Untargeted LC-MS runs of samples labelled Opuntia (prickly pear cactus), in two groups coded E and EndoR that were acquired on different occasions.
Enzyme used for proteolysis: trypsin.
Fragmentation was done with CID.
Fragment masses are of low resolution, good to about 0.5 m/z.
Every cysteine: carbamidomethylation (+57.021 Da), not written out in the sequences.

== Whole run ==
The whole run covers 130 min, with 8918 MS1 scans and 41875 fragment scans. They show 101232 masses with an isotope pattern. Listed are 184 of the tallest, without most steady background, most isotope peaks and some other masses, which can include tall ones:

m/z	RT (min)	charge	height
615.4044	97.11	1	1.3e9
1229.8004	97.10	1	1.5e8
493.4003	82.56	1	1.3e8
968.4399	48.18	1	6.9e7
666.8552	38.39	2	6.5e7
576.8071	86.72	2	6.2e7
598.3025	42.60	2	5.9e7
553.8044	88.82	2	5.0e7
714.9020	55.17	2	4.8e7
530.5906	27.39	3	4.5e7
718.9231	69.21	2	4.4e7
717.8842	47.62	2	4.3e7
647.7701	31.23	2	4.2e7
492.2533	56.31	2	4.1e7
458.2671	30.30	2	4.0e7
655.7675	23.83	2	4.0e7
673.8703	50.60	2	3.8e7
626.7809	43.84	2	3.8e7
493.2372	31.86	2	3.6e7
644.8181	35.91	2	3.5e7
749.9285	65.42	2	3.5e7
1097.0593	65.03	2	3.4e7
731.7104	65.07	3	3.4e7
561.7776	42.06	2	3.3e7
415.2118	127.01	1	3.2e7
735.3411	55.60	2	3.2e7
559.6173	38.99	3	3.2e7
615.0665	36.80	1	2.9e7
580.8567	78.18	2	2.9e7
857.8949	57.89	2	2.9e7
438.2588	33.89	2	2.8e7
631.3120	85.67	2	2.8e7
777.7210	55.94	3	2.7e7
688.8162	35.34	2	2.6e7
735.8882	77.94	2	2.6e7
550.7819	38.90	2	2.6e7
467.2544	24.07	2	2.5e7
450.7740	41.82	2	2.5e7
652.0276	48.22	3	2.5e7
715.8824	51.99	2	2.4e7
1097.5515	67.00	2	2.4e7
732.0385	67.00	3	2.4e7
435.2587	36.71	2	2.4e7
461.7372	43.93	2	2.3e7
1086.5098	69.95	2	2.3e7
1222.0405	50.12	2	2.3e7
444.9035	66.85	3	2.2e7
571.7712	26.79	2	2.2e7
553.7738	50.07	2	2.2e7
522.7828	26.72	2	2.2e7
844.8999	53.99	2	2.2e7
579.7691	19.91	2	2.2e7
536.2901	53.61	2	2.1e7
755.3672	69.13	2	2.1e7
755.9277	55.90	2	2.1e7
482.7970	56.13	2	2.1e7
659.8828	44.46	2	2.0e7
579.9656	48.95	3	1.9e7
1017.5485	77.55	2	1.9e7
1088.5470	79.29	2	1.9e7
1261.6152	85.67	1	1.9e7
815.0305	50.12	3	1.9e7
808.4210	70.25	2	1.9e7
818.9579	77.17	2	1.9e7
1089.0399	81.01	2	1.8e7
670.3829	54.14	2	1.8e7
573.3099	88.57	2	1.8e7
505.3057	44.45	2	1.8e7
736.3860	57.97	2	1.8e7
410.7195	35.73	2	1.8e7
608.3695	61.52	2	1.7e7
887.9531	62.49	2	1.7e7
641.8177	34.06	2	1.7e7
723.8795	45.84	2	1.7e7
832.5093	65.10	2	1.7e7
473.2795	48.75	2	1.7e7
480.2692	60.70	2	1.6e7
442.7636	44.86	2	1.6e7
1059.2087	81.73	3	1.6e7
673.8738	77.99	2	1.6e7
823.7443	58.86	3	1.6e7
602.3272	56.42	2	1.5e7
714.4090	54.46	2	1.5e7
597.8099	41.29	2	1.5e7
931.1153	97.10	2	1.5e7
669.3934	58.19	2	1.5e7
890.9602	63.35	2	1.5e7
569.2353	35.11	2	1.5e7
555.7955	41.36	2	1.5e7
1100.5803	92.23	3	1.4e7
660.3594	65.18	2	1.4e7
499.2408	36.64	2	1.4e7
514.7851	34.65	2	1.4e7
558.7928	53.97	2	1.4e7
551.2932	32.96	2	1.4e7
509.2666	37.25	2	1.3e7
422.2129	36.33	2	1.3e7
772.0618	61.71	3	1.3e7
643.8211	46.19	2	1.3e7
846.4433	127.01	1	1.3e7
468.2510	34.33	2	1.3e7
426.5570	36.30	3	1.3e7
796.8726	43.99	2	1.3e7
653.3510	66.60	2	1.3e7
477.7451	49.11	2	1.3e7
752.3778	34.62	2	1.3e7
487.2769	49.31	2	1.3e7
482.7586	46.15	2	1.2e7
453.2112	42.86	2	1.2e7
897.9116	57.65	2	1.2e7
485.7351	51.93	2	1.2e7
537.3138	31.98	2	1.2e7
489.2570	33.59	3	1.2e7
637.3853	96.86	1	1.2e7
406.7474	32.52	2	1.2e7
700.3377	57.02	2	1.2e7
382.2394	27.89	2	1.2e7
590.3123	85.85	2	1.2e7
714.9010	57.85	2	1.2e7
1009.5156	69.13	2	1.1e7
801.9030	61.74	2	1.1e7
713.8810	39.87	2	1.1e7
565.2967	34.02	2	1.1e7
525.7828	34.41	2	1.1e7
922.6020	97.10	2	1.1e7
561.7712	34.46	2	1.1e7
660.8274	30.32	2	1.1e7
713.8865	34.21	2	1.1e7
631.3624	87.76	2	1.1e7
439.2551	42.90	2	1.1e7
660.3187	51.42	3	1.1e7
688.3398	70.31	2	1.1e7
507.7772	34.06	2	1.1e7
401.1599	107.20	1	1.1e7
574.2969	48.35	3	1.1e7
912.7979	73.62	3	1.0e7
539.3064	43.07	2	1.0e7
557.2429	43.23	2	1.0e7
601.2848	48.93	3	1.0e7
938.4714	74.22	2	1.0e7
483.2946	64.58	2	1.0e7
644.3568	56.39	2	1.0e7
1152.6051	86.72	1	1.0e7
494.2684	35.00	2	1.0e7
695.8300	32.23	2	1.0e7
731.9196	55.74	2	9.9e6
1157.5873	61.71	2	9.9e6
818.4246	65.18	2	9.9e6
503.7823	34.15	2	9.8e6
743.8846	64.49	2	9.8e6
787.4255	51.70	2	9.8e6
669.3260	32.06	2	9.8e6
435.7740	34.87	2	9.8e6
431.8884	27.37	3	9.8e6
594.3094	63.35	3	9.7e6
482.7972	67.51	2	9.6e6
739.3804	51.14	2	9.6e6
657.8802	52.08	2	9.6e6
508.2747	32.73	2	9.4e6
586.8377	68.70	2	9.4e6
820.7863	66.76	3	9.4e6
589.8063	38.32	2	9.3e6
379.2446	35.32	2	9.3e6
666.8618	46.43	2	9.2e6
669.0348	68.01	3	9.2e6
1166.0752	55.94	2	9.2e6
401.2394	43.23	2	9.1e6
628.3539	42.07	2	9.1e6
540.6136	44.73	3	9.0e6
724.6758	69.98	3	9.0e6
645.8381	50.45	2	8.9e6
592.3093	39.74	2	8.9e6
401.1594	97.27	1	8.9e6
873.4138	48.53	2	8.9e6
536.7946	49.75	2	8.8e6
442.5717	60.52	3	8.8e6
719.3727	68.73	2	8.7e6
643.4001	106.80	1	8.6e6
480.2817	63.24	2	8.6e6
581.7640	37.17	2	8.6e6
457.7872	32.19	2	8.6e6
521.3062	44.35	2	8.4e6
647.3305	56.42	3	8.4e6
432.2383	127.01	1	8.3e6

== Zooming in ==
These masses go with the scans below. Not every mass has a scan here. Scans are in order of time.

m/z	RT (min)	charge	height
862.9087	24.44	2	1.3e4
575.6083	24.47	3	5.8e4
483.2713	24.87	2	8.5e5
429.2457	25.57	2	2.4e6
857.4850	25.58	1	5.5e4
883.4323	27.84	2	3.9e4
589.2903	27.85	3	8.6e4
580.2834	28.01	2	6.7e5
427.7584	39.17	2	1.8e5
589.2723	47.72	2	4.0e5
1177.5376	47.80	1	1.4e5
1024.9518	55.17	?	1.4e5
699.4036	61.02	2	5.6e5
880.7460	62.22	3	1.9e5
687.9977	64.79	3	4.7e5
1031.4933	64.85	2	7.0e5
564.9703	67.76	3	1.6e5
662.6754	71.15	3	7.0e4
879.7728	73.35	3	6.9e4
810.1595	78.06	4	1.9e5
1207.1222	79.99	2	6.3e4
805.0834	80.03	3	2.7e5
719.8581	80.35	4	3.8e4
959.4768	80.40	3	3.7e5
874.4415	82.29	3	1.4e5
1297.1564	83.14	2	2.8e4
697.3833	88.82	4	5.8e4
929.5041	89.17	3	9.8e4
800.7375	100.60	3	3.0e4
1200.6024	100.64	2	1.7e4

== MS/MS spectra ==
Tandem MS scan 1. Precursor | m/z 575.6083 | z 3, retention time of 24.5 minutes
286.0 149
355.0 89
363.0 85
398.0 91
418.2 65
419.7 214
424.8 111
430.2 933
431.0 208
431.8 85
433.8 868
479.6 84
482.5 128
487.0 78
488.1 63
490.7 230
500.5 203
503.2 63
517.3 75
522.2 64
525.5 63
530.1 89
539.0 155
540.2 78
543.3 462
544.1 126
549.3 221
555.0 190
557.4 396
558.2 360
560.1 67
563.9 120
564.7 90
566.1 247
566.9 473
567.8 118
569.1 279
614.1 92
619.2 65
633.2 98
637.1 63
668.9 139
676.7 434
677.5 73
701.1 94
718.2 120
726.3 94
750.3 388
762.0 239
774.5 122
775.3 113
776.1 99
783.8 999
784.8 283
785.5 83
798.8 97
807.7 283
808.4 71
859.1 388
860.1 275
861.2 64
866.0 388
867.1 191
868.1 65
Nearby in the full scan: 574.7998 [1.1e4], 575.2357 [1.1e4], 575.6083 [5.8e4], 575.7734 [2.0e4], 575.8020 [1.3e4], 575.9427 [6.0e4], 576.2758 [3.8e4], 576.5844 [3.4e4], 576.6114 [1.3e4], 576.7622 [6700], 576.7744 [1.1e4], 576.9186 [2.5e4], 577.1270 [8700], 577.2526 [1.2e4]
Interpretation: SADDVAHVAPSEQPSSK [confident]
Peak identities: 762.0 = y7; 859.1 = y8 +P; 430.2 = y8(2+); 619.2 = y12(2+); 668.9 = y13(2+) +V; 726.3 = y14(2+) +D; 783.8 = y15(2+) +D; 398.0 = b8(2+); 866.0 = b9 +A; 433.8 = b9(2+); 525.5 = b11(2+) +PS; 860.1 = y8 iso1; 867.1 = b9 iso1

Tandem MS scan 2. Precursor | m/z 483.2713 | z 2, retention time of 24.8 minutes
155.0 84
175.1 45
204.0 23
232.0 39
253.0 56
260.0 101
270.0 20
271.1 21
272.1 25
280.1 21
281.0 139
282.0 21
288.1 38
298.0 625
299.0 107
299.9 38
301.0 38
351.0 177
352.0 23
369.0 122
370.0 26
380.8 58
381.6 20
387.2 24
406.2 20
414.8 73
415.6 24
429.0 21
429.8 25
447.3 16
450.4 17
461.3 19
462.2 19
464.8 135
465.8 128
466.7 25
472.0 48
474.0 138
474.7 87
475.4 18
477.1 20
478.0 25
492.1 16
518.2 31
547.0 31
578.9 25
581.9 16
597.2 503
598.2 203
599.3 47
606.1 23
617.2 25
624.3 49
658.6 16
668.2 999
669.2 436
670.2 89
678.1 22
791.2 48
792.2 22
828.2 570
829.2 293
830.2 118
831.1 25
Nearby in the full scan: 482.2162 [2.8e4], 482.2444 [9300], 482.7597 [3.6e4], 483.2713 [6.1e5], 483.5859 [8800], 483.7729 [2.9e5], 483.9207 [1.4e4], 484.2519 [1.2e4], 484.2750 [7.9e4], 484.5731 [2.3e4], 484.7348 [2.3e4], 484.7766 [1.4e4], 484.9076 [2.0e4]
Interpretation: HCAPIVLR [confident]
Peak identities: 175.1 = y1 +R; 288.1 = y2 +L; 387.2 = y3 +V; 597.2 = y5 +PI; 668.2 = y6 +A; 828.2 = y7 +C; 298.0 = b2 +HC; 369.0 = b3 +A; 678.1 = b6 +PIV; 791.2 = b7 +L; 351.0 = b3-H2O; 474.0 = precursor-H2O(2+); 352.0 = b3-H2O iso1; 598.2 = y5 iso1; 669.2 = y6 iso1; 792.2 = b7 iso1; 829.2 = y7 iso1

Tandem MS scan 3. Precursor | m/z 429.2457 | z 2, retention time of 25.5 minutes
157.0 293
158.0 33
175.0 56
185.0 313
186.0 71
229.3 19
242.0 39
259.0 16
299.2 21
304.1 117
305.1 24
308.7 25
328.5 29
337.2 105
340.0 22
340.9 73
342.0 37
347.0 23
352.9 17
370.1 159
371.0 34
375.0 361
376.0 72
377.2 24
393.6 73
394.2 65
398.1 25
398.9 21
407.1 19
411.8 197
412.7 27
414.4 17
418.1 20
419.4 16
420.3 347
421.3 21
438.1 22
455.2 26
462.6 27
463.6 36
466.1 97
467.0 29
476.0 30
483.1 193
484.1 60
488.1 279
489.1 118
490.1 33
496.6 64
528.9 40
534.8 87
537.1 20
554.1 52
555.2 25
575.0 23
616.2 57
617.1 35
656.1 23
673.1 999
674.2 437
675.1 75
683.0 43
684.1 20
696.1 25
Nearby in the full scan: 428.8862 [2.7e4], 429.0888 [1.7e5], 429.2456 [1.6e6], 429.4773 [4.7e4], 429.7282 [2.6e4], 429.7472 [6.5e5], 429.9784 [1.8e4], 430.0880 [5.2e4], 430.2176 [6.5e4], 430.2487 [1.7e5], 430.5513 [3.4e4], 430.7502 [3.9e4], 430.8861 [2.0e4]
Interpretation: ALGQIAER [confident]
Peak identities: 175.0 = y1 +R; 304.1 = y2 +E; 375.0 = y3 +A; 488.1 = y4 +I; 616.2 = y5 +Q; 673.1 = y6 +G; 337.2 = y6(2+); 185.0 = b2 +AL; 242.0 = b3 +G; 370.1 = b4 +Q; 483.1 = b5 +I; 554.1 = b6 +A; 466.1 = b5-NH3; 537.1 = b6-NH3; 157.0 = a2; 455.2 = a5; 420.3 = precursor-H2O(2+); 371.0 = b4 iso1; 376.0 = y3 iso1; 467.0 = b5-NH3 iso1; 484.1 = b5 iso1; 489.1 = y4 iso1; 555.2 = b6 iso1; 674.2 = y6 iso1

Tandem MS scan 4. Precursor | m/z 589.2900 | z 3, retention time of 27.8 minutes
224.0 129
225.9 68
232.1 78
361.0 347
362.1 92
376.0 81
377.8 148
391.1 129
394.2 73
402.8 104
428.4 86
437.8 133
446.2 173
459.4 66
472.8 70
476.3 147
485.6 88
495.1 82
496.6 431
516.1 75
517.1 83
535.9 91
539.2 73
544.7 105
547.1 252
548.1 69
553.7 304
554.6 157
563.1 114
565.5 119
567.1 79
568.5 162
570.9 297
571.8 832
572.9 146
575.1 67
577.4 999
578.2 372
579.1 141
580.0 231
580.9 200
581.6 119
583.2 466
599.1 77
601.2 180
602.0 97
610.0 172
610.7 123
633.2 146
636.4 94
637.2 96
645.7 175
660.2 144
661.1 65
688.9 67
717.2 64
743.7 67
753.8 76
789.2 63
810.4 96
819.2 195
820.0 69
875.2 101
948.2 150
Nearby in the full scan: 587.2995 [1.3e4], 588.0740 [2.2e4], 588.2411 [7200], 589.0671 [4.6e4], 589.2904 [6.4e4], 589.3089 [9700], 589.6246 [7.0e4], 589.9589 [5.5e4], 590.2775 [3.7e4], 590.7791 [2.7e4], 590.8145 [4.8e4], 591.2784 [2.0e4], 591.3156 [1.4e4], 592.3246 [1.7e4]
Interpretation: SREETNSSNTLATLDK [confident]
Peak identities: 476.3 = y4; 547.1 = y5 +A; 660.2 = y6 +L; 875.2 = y8 +NT; 633.2 = y12(2+); 717.2 = b6; 402.8 = b7(2+) +S; 446.2 = b8(2+) +S; 553.7 = b10(2+) +NT; 610.0 = b11(2+) +L; 645.7 = b12(2+) +A; 810.4 = b15(2+) +TLD; 472.8 = y9-H2O(2+); 516.1 = y10-H2O(2+); 225.9 = b2-H2O; 544.7 = b10-H2O(2+); 601.2 = b11-H2O(2+); 743.7 = b14-H2O(2+); 583.2 = precursor-H2O(3+); 548.1 = y5 iso1; 661.1 = y6 iso1

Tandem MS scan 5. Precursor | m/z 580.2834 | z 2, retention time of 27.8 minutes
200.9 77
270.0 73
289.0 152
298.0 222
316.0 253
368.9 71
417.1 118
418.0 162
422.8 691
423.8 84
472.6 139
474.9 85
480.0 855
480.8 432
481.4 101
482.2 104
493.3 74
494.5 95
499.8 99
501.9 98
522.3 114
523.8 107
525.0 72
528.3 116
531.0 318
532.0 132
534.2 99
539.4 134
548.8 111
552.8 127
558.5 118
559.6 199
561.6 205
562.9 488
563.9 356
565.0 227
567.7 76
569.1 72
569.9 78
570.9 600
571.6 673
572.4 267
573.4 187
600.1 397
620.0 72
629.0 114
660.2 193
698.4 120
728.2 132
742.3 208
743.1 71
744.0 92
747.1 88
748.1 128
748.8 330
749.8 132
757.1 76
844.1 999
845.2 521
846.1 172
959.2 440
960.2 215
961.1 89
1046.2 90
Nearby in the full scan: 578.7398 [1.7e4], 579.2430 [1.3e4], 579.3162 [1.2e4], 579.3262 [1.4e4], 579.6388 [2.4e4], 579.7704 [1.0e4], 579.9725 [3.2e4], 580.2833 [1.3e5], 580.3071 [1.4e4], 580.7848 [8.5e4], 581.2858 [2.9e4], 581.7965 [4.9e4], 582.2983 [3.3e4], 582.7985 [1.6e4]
Interpretation: LSDPSEIENR [confident]
Peak identities: 289.0 = y2 +NR; 418.0 = y3 +E; 531.0 = y4 +I; 660.2 = y5 +E; 747.1 = y6 +S; 844.1 = y7 +P; 422.8 = y7(2+); 959.2 = y8 +D; 480.0 = y8(2+); 1046.2 = y9 +S; 523.8 = y9(2+); 200.9 = b2 +LS; 316.0 = b3 +D; 629.0 = b6 +PSE; 742.3 = b7 +I; 298.0 = b3-H2O; 482.2 = b5-H2O; 570.9 = precursor-H2O(2+); 532.0 = y4 iso1; 743.1 = b7 iso1; 845.2 = y7 iso1; 960.2 = y8 iso1

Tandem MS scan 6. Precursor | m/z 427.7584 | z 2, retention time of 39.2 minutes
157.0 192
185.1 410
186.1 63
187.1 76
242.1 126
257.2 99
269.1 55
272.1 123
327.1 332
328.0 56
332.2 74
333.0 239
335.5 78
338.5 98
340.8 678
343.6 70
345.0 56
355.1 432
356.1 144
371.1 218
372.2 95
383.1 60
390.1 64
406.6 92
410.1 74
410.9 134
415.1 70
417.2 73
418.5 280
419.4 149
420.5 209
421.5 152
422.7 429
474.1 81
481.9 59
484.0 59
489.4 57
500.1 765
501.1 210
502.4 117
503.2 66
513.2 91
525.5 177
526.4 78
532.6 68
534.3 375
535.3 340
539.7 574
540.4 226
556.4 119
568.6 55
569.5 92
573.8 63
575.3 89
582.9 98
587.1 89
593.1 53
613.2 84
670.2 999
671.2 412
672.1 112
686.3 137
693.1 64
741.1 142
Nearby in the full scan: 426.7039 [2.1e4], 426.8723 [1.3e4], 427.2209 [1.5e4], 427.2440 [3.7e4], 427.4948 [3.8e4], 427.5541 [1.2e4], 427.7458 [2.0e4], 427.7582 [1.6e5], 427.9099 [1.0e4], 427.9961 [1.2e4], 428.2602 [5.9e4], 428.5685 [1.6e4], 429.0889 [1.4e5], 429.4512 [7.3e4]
Interpretation: IAGIEVPR [confident]
Peak identities: 272.1 = y2 +PR; 371.1 = y3 +V; 500.1 = y4 +E; 613.2 = y5 +I; 670.2 = y6 +G; 335.5 = y6(2+); 185.1 = b2 +IA; 242.1 = b3 +G; 355.1 = b4 +I; 484.0 = b5 +E; 157.0 = a2; 418.5 = precursor-H2O(2+); 356.1 = b4 iso1; 501.1 = y4 iso1; 671.2 = y6 iso1

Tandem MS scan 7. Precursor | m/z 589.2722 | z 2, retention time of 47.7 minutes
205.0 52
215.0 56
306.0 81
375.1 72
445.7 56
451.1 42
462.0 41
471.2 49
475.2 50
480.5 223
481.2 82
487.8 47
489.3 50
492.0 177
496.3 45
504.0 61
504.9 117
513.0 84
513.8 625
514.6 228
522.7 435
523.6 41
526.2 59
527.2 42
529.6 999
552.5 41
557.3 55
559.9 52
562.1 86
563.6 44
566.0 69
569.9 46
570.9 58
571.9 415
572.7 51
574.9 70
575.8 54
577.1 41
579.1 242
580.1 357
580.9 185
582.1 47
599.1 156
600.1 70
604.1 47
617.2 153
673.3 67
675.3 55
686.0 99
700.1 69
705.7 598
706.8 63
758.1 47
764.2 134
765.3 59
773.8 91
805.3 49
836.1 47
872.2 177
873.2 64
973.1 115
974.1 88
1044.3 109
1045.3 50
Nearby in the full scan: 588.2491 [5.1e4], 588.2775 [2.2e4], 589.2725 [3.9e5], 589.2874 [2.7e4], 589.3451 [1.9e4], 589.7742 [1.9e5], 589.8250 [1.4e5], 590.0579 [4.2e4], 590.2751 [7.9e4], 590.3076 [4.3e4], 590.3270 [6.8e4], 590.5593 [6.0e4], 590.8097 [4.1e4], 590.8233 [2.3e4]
Interpretation: EIVEQSWTAD [confident]
Peak identities: 205.0 = y2 +AD; 306.0 = y3 +T; 492.0 = y4 +W; 579.1 = y5 +S; 836.1 = y7 +EQ; 471.2 = b4; 599.1 = b5 +Q; 686.0 = b6 +S; 872.2 = b7 +W; 973.1 = b8 +T; 1044.3 = b9 +A; 215.0 = a2; 580.1 = precursor-H2O(2+); 600.1 = b5 iso1; 873.2 = b7 iso1; 974.1 = b8 iso1; 1045.3 = b9 iso1

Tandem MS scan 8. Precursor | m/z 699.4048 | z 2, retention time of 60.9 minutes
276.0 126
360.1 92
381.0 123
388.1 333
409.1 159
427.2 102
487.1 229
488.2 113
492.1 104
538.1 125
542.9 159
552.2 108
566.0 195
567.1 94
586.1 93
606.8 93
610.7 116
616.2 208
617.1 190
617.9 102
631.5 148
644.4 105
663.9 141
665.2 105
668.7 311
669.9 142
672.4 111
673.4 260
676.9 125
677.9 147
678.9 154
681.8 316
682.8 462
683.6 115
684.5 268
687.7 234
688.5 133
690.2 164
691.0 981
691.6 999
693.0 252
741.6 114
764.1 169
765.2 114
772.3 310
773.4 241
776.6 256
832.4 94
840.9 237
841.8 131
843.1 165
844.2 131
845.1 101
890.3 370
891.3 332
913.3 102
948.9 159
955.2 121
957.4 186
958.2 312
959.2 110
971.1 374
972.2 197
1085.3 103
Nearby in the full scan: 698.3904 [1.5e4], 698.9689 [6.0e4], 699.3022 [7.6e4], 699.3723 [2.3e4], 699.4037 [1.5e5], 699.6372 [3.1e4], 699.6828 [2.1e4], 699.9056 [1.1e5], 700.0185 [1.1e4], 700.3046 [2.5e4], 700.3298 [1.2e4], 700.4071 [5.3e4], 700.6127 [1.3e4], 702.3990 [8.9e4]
Interpretation: ELAIQNLEVLQK [probable]
Peak identities: 388.1 = y3 +LQK; 487.1 = y4 +V; 616.2 = y5 +E; 971.1 = y8 +QNL; 542.9 = y9(2+) +I; 427.2 = b4; 409.1 = b4-H2O; 538.1 = b5-NH3; 690.2 = precursor-H2O(2+); 972.2 = y8 iso1

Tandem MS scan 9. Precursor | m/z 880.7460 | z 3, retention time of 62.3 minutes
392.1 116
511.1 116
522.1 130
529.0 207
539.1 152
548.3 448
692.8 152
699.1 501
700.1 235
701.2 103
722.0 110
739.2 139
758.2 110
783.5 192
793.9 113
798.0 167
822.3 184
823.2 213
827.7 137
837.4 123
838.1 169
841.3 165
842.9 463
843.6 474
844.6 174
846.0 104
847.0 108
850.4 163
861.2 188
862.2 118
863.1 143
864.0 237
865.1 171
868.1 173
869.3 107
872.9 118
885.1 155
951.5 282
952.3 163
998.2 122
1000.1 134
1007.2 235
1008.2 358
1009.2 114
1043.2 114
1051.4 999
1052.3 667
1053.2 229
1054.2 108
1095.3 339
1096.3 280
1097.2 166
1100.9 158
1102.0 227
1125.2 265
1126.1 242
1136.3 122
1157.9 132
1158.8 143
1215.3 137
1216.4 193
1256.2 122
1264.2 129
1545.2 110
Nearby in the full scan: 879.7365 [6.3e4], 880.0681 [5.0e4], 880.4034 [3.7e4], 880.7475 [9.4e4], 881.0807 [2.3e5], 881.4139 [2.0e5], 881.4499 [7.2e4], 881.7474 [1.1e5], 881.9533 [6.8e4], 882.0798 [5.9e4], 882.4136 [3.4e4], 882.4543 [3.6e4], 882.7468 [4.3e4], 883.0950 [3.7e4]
Interpretation: LPDNVSLEEGAMCEPLSVGLHGCR [probable] / LPDNVSLEEGAMCEPLSVGVHACR [unlikely]
Another sequence also explains some of the peaks.
Peak identities for the leading candidate: 392.1 = y3 +GCR; 529.0 = y4 +H; 699.1 = y6 +GL; 798.0 = y7 +V; 885.1 = y8 +S; 998.2 = y9 +L; 1095.3 = y10 +P; 692.8 = y12(2+) +CE; 758.2 = y13(2+) +M; 793.9 = y14(2+) +A; 822.3 = y15(2+) +G; 951.5 = y17(2+) +EE; 1008.2 = y18(2+) +L; 1051.4 = y19(2+) +S; 1100.9 = y20(2+) +V; 1157.9 = y21(2+) +N; 1215.3 = y22(2+) +D; 1264.2 = y23(2+) +P; 842.9 = y23(3+); 539.1 = b5; 739.2 = b7 +SL; 868.1 = b8 +E; 1125.2 = b11 +EGA; 1256.2 = b12 +M; 1000.1 = b19(2+); 522.1 = b5-NH3; 511.1 = a5 or y4-H2O; 548.3 = y10(2+) or y15(3+); 700.1 = y6 iso1; 869.3 = b8 iso1; 1096.3 = y10 iso1

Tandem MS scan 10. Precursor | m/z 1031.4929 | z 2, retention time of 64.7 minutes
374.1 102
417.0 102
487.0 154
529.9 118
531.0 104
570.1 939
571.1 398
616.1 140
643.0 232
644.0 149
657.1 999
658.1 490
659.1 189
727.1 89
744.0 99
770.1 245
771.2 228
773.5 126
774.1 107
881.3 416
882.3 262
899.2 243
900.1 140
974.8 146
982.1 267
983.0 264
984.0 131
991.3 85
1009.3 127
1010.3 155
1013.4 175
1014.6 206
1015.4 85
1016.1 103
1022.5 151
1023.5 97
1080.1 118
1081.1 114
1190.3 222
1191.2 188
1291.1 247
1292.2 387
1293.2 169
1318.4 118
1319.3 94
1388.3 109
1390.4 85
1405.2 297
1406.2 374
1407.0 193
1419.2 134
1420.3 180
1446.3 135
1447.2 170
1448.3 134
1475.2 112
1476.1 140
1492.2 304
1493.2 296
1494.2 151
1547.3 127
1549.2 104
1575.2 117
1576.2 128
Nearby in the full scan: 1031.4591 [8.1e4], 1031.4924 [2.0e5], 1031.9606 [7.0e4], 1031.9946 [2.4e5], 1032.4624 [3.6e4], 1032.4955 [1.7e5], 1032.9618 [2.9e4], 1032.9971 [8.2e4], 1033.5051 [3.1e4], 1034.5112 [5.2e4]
Interpretation: NWWEGAQYQELSPVQAR [confident]
Peak identities: 374.1 = y3 +QAR; 570.1 = y5 +PV; 657.1 = y6 +S; 770.1 = y7 +L; 899.2 = y8 +E; 1190.3 = y10 +YQ; 1318.4 = y11 +Q; 1446.3 = y13 +GA; 881.3 = y15(2+) +WE; 487.0 = b3 +NWW; 616.1 = b4 +E; 744.0 = b6 +GA; 1292.2 = b10; 1405.2 = b11 +L; 1492.2 = b12 +S; 1009.3 = y9-H2O; 1010.3 = y9-NH3; 727.1 = b6-NH3; 1388.3 = b11-NH3; 1022.5 = precursor-H2O(2+); 571.1 = y5 iso1; 658.1 = y6 iso1; 900.1 = y8 iso1; 1191.2 = y10 iso1; 1293.2 = b10 iso1; 1319.3 = y11 iso1; 1493.2 = b12 iso1

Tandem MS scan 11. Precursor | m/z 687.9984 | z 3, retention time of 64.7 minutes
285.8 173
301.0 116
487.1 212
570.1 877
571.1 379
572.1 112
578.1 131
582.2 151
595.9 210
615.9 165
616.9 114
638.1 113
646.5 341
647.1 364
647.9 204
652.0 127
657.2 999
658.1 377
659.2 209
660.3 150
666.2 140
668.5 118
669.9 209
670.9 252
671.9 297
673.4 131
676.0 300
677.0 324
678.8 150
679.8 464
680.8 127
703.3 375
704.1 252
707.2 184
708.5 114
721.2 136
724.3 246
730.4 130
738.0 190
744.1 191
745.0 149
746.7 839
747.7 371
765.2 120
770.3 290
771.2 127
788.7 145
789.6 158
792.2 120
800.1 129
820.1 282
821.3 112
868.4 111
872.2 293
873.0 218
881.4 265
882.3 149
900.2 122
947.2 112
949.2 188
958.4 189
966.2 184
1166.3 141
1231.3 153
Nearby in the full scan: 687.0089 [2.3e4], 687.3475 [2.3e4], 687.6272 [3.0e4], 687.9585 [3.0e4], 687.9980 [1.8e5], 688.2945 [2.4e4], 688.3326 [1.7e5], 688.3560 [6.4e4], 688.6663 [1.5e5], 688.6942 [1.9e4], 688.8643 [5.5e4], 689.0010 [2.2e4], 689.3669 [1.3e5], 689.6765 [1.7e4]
The same neutral mass as scan 10, in a different charge state and at about the same time. Shared peaks include that scan's b3, b6, y5, y6, y7 and y15(2+).
Interpretation: NWWEGAQYQELSPVQAR [confident]
Peak identities: 570.1 = y5; 285.8 = y5(2+); 657.2 = y6 +S; 770.3 = y7 +L; 595.9 = y10(2+) +YQE; 881.4 = y15(2+); 301.0 = b2 +NW; 487.1 = b3 +W; 744.1 = b6 +EGA; 872.2 = b7 +Q; 582.2 = b9(2+) +YQ; 647.1 = b10(2+) +E; 703.3 = b11(2+) +L; 746.7 = b12(2+) +S; 571.1 = y5 iso1; 658.1 = y6 iso1; 771.2 = y7 iso1

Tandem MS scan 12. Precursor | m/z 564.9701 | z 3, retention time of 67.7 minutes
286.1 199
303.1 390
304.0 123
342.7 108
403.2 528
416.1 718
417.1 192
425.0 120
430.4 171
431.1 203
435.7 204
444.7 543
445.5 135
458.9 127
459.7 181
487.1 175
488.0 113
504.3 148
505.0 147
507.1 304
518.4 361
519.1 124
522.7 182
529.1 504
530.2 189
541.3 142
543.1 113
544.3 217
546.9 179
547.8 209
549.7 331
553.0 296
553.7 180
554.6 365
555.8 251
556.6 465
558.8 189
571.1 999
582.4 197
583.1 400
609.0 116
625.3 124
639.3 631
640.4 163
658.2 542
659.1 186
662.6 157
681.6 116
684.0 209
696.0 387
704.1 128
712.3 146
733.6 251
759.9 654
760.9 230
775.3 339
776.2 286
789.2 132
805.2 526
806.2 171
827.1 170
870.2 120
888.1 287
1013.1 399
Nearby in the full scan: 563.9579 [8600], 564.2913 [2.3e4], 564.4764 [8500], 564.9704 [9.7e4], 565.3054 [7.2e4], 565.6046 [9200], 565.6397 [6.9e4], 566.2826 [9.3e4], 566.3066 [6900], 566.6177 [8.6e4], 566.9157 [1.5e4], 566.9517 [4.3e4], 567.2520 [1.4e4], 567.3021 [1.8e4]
Interpretation: VKDPDGYLFEILQR [confident]
Peak identities: 303.1 = y2 +QR; 416.1 = y3 +L; 529.1 = y4 +I; 658.2 = y5 +E; 805.2 = y6 +F; 403.2 = y6(2+); 459.7 = y7(2+) +L; 541.3 = y8(2+) +Y; 775.3 = b7; 888.1 = b8 +L; 444.7 = b8(2+); 518.4 = b9(2+) +F; 583.1 = b10(2+) +E; 639.3 = b11(2+) +I; 696.0 = b12(2+) +L; 759.9 = b13(2+) +Q; 435.7 = b8-H2O(2+); 417.1 = y3 iso1; 530.2 = y4 iso1; 659.1 = y5 iso1; 806.2 = y6 iso1

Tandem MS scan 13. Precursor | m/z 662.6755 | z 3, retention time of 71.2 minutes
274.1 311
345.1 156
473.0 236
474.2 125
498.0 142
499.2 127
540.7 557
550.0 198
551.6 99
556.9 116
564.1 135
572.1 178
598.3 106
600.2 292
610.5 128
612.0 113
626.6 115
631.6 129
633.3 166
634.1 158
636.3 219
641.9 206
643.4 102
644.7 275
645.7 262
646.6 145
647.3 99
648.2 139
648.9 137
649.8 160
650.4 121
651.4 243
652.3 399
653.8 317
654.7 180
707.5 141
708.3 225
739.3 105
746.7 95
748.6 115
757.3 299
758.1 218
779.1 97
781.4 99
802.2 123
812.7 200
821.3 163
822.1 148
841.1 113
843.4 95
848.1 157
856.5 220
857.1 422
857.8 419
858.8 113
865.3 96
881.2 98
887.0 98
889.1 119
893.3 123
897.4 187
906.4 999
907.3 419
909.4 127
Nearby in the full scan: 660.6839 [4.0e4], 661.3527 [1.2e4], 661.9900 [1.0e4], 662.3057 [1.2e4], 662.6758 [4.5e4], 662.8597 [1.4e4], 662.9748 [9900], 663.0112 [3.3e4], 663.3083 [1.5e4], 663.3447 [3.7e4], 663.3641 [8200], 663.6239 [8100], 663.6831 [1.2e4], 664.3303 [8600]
Interpretation: RVDYMSIYASDLVQAVR [possible]
Peak identities: 274.1 = y2 +VR; 345.1 = y3 +A; 473.0 = y4 +Q; 572.1 = y5 +V; 865.3 = b7; 550.0 = b9(2+) +YA; 651.4 = b11(2+) +SD; 757.3 = b13(2+) +LV; 821.3 = b14(2+) +Q; 857.1 = b15(2+) +A; 906.4 = b16(2+) +V; 652.3 = y12-H2O(2+)

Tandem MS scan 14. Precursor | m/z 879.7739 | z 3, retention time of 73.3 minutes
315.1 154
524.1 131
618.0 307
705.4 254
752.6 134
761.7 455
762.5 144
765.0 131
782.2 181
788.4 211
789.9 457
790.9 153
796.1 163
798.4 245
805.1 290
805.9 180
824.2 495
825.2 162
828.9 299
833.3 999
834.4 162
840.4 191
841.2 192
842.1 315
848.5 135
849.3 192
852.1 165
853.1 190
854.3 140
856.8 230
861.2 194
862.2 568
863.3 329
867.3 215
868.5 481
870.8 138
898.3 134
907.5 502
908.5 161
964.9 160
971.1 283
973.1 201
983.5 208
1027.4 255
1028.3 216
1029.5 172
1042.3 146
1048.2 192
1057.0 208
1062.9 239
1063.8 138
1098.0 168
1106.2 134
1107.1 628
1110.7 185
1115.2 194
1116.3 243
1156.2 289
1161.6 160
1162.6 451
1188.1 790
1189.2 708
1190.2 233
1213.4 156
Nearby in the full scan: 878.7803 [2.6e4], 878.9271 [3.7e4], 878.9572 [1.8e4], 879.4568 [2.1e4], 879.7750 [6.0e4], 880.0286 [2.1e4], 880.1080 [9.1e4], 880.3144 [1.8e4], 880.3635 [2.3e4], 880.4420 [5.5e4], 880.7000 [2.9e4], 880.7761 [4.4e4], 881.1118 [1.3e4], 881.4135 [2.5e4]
Interpretation: DM[Oxidation]YSALNAVAGHYISFGPTTPIPAK [confident]
Peak identities: 315.1 = y3 +PAK; 824.2 = y8; 765.0 = y14(2+); 828.9 = y16(2+) +AG; 971.1 = y19(2+) +NAV; 1188.1 = y23(2+); 705.4 = b13(2+); 761.7 = b14(2+) +I; 805.9 = b15(2+) +S; 907.5 = b17(2+) +FG; 1057.0 = b20(2+) +PTT; 1048.2 = b20-H2O(2+); 825.2 = y8 iso1

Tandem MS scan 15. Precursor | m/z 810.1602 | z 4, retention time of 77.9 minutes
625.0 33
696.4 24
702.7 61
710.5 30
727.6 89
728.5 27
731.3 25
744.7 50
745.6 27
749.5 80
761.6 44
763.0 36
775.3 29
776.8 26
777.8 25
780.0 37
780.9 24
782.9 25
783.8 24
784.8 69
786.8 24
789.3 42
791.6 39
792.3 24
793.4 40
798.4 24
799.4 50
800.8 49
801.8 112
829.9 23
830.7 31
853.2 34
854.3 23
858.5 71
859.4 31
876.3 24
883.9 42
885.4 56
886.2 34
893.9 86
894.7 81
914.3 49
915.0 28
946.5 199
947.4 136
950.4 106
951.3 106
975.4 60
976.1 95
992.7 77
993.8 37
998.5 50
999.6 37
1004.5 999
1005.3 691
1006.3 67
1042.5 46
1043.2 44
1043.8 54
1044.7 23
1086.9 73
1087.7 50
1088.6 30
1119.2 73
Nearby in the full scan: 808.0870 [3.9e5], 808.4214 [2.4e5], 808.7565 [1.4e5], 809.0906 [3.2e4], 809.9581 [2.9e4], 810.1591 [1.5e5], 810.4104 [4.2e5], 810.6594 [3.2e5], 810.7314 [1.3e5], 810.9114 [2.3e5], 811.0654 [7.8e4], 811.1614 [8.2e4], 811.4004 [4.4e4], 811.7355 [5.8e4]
Interpretation: no peptide assigned

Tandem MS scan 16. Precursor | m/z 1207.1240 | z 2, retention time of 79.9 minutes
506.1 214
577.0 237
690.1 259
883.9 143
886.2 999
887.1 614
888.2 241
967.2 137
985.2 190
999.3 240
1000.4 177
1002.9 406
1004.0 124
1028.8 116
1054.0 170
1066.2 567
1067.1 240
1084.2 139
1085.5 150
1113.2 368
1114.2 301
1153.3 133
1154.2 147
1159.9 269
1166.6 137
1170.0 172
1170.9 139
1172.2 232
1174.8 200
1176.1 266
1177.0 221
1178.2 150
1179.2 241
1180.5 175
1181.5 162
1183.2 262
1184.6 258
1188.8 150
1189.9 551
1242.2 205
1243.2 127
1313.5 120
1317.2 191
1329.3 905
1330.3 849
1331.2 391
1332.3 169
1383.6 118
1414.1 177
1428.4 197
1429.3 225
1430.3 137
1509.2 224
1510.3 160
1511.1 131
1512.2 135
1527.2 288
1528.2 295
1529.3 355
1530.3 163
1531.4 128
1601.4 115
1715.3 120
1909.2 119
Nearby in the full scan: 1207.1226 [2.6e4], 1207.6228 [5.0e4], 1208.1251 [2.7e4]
Interpretation: AVGEDILDATVSENLPVLATEEK [confident]
Peak identities: 506.1 = y4; 577.0 = y5 +A; 690.1 = y6 +L; 886.2 = y8 +PV; 999.3 = y9 +L; 1113.2 = y10 +N; 1329.3 = y12 +SE; 1428.4 = y13 +V; 1028.8 = y19(2+); 985.2 = b10; 1084.2 = b11 +V; 967.2 = b10-H2O; 1066.2 = b11-H2O; 1153.3 = b12-H2O; 887.1 = y8 iso1; 1000.4 = y9 iso1; 1067.1 = b11-H2O iso1; 1114.2 = y10 iso1; 1330.3 = y12 iso1

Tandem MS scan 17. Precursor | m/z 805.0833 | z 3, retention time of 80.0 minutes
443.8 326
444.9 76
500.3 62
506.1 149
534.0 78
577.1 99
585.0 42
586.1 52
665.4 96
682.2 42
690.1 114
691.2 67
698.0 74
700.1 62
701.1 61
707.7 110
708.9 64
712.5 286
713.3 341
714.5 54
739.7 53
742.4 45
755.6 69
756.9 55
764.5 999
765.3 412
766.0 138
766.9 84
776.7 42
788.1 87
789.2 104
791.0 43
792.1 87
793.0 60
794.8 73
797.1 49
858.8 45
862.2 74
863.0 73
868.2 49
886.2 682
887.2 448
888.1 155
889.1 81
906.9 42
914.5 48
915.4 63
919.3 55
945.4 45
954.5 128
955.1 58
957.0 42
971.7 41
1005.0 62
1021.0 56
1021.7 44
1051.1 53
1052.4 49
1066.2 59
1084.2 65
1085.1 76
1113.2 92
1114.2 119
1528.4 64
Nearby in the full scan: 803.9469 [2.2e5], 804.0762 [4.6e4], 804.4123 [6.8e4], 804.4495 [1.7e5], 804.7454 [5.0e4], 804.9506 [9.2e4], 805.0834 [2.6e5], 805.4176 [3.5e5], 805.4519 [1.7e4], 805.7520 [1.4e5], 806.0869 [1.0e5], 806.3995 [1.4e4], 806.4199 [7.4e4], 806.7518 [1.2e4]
The same neutral mass as scan 16, in a different charge state and at about the same time. Shared peaks include that scan's y4, y5, y6 and y8.
Interpretation: AVGEDILDATVSENLPVLATEEK [confident]
Peak identities: 506.1 = y4; 577.1 = y5 +A; 690.1 = y6 +L; 789.2 = y7 +V; 886.2 = y8 +P; 443.8 = y8(2+); 665.4 = y12(2+); 585.0 = b6; 698.0 = b7 +L; 586.1 = b12(2+); 707.7 = b14(2+) +EN; 764.5 = b15(2+) +L; 862.2 = b17(2+) +PV; 954.5 = b19(2+) +LA; 1005.0 = b20(2+) +T; 868.2 = y8-H2O; 792.1 = y15-H2O(2+) or y15-NH3(2+); 691.2 = y6 iso1; 887.2 = y8 iso1

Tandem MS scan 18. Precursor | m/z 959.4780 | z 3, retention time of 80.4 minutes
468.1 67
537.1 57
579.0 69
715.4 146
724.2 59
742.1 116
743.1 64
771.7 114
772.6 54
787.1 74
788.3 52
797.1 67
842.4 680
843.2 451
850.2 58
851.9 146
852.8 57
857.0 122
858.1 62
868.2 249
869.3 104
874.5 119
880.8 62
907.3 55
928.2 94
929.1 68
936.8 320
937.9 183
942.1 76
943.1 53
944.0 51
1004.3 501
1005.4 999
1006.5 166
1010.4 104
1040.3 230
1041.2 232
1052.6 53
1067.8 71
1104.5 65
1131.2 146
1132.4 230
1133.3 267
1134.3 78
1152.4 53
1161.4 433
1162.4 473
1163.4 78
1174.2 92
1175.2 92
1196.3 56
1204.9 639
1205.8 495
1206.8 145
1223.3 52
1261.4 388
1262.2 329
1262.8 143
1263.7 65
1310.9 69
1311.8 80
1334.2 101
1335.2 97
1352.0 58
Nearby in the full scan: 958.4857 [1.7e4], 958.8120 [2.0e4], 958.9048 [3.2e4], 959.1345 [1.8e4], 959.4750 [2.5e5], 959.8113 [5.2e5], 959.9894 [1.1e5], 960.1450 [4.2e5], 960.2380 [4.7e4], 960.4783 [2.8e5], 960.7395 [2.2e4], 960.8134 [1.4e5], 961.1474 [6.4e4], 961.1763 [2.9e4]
Interpretation: VGVVLSGGQAPGGHNVICGIFDYFQER [confident]
Peak identities: 579.0 = y4; 742.1 = y5 +Y; 857.0 = y6 +D; 1004.3 = y7 +F; 1174.2 = y9 +GI; 1334.2 = y10 +C; 1040.3 = y18(2+); 1104.5 = y19(2+) +Q; 1133.3 = y20(2+) +G; 1161.4 = y21(2+) +G; 1204.9 = y22(2+) +S; 1261.4 = y23(2+) +L; 1310.9 = y24(2+) +V; 874.5 = y24(3+); 468.1 = b5; 797.1 = b9; 868.2 = b10 +A; 715.4 = b16(2+); 771.7 = b17(2+) +I; 851.9 = b18(2+) +C; 936.8 = b20(2+) +GI; 1010.4 = b21(2+) +F; 1067.8 = b22(2+) +D; 1152.4 = y21-H2O(2+); 537.1 = b6-H2O; 850.2 = b10-H2O; 1005.4 = y17(2+) or b12-NH3; 743.1 = y5 iso1; 858.1 = y6 iso1; 869.3 = b10 iso1; 1335.2 = y10 iso1

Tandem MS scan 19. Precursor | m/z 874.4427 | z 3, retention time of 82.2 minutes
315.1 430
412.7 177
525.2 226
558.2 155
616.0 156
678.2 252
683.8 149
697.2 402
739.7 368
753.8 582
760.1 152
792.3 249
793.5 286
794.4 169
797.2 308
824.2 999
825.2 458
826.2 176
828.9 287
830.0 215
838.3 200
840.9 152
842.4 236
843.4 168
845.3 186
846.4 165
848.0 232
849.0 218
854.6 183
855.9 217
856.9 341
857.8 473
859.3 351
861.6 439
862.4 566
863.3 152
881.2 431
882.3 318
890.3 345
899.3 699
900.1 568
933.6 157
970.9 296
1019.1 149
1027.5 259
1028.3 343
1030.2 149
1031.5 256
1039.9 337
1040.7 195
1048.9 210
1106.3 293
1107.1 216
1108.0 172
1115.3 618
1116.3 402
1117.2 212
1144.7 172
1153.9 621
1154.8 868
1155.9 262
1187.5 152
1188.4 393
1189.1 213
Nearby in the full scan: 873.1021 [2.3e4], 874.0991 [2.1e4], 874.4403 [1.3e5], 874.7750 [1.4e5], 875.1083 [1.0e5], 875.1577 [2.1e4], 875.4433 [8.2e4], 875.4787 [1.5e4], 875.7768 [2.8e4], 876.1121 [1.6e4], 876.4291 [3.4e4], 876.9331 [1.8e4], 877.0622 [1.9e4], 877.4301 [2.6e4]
Compared with scan 14, this peptide measures about 15.99 Da lighter. The peaks in common include scan 14's y3, y8, y16(2+), y19(2+) and y23(2+). Shifted by that mass, divided by the ion's charge: that scan's b13(2+) to 697.2, b14(2+) to 753.8, b17(2+) to 899.3, b20(2+) to 1048.9.
Interpretation: DMYSALNAVAGHYISFGPTTPIPAK [confident]
Peak identities: 315.1 = y3 +PAK; 525.2 = y5 +PI; 824.2 = y8 +PTT; 412.7 = y8(2+); 881.2 = y9 +G; 1028.3 = y10 +F; 1115.3 = y11 +S; 558.2 = y11(2+); 793.5 = y15(2+); 828.9 = y16(2+) +A; 970.9 = y19(2+) +NAV; 1027.5 = y20(2+) +L; 1106.3 = y22(2+) +SA; 1188.4 = y23(2+) +Y; 792.3 = y23(3+); 616.0 = b12(2+); 697.2 = b13(2+) +Y; 753.8 = b14(2+) +I; 797.2 = b15(2+) +S; 899.3 = b17(2+) +FG; 1048.9 = b20(2+) +PTT; 1153.9 = b22(2+) +PI; 848.0 = b8-H2O; 825.2 = y8 iso1; 1116.3 = y11 iso1

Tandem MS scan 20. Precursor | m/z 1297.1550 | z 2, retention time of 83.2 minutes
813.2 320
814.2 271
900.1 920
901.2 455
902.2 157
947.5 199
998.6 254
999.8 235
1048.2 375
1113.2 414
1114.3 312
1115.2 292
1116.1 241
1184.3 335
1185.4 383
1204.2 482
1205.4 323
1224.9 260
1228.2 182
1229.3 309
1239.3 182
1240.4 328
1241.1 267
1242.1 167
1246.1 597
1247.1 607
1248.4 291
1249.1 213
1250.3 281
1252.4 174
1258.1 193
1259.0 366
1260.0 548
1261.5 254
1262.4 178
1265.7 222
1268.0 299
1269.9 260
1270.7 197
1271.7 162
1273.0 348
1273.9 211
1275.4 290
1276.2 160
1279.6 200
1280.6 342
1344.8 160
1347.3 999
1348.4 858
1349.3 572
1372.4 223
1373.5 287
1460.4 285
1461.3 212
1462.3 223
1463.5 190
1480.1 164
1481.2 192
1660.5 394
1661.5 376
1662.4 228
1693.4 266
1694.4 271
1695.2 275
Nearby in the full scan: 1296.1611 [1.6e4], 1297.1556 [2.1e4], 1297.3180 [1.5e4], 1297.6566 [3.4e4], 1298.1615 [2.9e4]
Interpretation: NPDDYTQVSLIYANVSPDDILLK [probable]
Peak identities: 813.2 = y7; 900.1 = y8 +S; 1113.2 = y10 +NV; 1184.3 = y11 +A; 1347.3 = y12 +Y; 1460.4 = y13 +I; 1660.5 = y15 +SL; 1693.4 = b15; 1228.2 = b11-H2O; 1229.3 = b11-NH3; 1462.3 = b13-H2O; 901.2 = y8 iso1; 1114.3 = y10 iso1; 1348.4 = y12 iso1; 1461.3 = y13 iso1; 1463.5 = b13-H2O iso1; 1661.5 = y15 iso1; 1694.4 = b15 iso1

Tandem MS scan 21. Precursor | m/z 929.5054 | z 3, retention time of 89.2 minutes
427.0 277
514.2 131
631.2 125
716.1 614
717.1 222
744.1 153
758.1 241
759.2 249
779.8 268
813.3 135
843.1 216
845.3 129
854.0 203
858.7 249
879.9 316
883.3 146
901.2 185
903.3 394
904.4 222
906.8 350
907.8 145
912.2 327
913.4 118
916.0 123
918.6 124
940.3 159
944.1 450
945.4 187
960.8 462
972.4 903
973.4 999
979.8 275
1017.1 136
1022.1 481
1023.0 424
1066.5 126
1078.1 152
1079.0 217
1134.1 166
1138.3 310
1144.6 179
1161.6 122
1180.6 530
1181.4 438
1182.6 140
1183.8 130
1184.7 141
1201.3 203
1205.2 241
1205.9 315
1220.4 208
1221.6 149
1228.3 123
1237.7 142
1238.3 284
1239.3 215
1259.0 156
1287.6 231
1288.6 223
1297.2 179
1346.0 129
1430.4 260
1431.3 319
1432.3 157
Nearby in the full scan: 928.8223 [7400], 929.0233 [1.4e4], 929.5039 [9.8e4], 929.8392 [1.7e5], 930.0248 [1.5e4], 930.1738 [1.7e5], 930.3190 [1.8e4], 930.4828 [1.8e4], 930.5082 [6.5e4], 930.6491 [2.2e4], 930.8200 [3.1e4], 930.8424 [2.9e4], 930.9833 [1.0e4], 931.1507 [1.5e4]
Interpretation: PDVDGFLVGGASLKPEFIDIINAATVK [confident]
Peak identities: 779.8 = y14(2+); 879.9 = y16(2+) +SL; 972.4 = y19(2+) +GGA; 1022.1 = y20(2+) +V; 1180.6 = y23(2+) +GFL; 1238.3 = y24(2+) +D; 1287.6 = y25(2+) +V; 427.0 = b4; 631.2 = b6 +GF; 744.1 = b7 +L; 843.1 = b8 +V; 1228.3 = b13; 979.8 = b19(2+); 1220.4 = b24(2+); 716.1 = y7 or y13(2+); 944.1 = y18(2+) or y9

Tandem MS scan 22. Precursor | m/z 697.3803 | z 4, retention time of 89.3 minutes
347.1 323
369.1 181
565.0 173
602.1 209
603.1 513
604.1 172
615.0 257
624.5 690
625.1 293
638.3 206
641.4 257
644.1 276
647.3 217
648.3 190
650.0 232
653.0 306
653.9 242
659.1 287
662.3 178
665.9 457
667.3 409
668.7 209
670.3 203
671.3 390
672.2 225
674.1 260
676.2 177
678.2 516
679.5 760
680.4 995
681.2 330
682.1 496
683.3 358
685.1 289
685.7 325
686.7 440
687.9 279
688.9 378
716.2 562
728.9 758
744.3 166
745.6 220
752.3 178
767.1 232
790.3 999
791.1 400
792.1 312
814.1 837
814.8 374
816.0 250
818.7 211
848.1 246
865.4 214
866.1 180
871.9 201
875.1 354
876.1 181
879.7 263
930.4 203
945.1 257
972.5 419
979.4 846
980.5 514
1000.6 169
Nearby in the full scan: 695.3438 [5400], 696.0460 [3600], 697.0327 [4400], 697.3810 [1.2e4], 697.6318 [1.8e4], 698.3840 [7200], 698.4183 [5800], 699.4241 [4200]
The same neutral mass as scan 21, at another charge and at about the same time. Recurring here: that scan's b7, b19(2+), y16(2+) and y19(2+).
Interpretation: PDVDGFLVGGASLKPEFIDIINAATVK [probable]
Peak identities: 347.1 = y3 +TVK; 603.1 = y6 +NAA; 716.2 = y7 +I; 879.7 = y16(2+); 972.5 = y19(2+) +GGA; 744.3 = b7; 615.0 = b13(2+); 865.4 = b17(2+); 979.4 = b19(2+) +ID; 604.1 = y6 iso1

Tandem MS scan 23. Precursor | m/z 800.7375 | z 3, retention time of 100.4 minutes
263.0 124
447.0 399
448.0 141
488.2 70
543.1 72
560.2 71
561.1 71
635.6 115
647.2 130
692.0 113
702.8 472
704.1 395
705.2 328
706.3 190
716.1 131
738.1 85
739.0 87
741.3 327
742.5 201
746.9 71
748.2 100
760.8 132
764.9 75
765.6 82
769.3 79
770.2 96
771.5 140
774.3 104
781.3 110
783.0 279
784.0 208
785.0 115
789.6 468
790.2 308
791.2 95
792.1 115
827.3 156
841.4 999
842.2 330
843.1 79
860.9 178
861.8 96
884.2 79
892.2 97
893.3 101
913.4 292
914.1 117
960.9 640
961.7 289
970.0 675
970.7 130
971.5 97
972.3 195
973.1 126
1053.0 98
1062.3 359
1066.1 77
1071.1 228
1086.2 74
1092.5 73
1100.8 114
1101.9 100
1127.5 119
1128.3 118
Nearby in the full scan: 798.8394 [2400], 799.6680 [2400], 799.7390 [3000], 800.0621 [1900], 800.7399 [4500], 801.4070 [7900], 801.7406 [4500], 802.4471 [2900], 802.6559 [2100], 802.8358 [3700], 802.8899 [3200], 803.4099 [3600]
Interpretation: AQAWGDEDLVETLNQLEEVLK [probable]
Peak identities: 488.2 = y4; 764.9 = y13(2+); 1071.1 = b19(2+); 1127.5 = b20(2+) +L; 741.3 = b7-NH3; 1062.3 = b19-H2O(2+); 972.3 = y8 or y17(2+)

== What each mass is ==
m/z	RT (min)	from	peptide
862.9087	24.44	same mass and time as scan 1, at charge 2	SADDVAHVAPSEQPSSK
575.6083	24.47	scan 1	SADDVAHVAPSEQPSSK
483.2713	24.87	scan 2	HCAPIVLR
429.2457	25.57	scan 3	ALGQIAER
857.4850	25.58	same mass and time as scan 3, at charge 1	ALGQIAER
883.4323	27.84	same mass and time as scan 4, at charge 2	SREETNSSNTLATLDK
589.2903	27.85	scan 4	SREETNSSNTLATLDK
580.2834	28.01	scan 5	LSDPSEIENR
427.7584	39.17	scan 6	IAGIEVPR
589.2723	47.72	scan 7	EIVEQSWTAD
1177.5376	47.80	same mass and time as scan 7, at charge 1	EIVEQSWTAD
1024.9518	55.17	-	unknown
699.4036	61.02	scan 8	ELAIQNLEVLQK
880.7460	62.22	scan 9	LPDNVSLEEGAMCEPLSVGLHGCR
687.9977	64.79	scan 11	NWWEGAQYQELSPVQAR
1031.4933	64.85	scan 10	NWWEGAQYQELSPVQAR
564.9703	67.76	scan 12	VKDPDGYLFEILQR
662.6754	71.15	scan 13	RVDYMSIYASDLVQAVR (only a guess)
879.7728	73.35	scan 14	DM[Oxidation]YSALNAVAGHYISFGPTTPIPAK
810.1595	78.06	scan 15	unknown
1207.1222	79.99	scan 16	AVGEDILDATVSENLPVLATEEK
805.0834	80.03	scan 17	AVGEDILDATVSENLPVLATEEK
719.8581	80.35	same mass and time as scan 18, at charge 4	VGVVLSGGQAPGGHNVICGIFDYFQER
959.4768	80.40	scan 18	VGVVLSGGQAPGGHNVICGIFDYFQER
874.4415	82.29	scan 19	DMYSALNAVAGHYISFGPTTPIPAK
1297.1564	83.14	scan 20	NPDDYTQVSLIYANVSPDDILLK
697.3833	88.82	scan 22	PDVDGFLVGGASLKPEFIDIINAATVK
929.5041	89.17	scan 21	PDVDGFLVGGASLKPEFIDIINAATVK
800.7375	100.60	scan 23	AQAWGDEDLVETLNQLEEVLK
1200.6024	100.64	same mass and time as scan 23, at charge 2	AQAWGDEDLVETLNQLEEVLK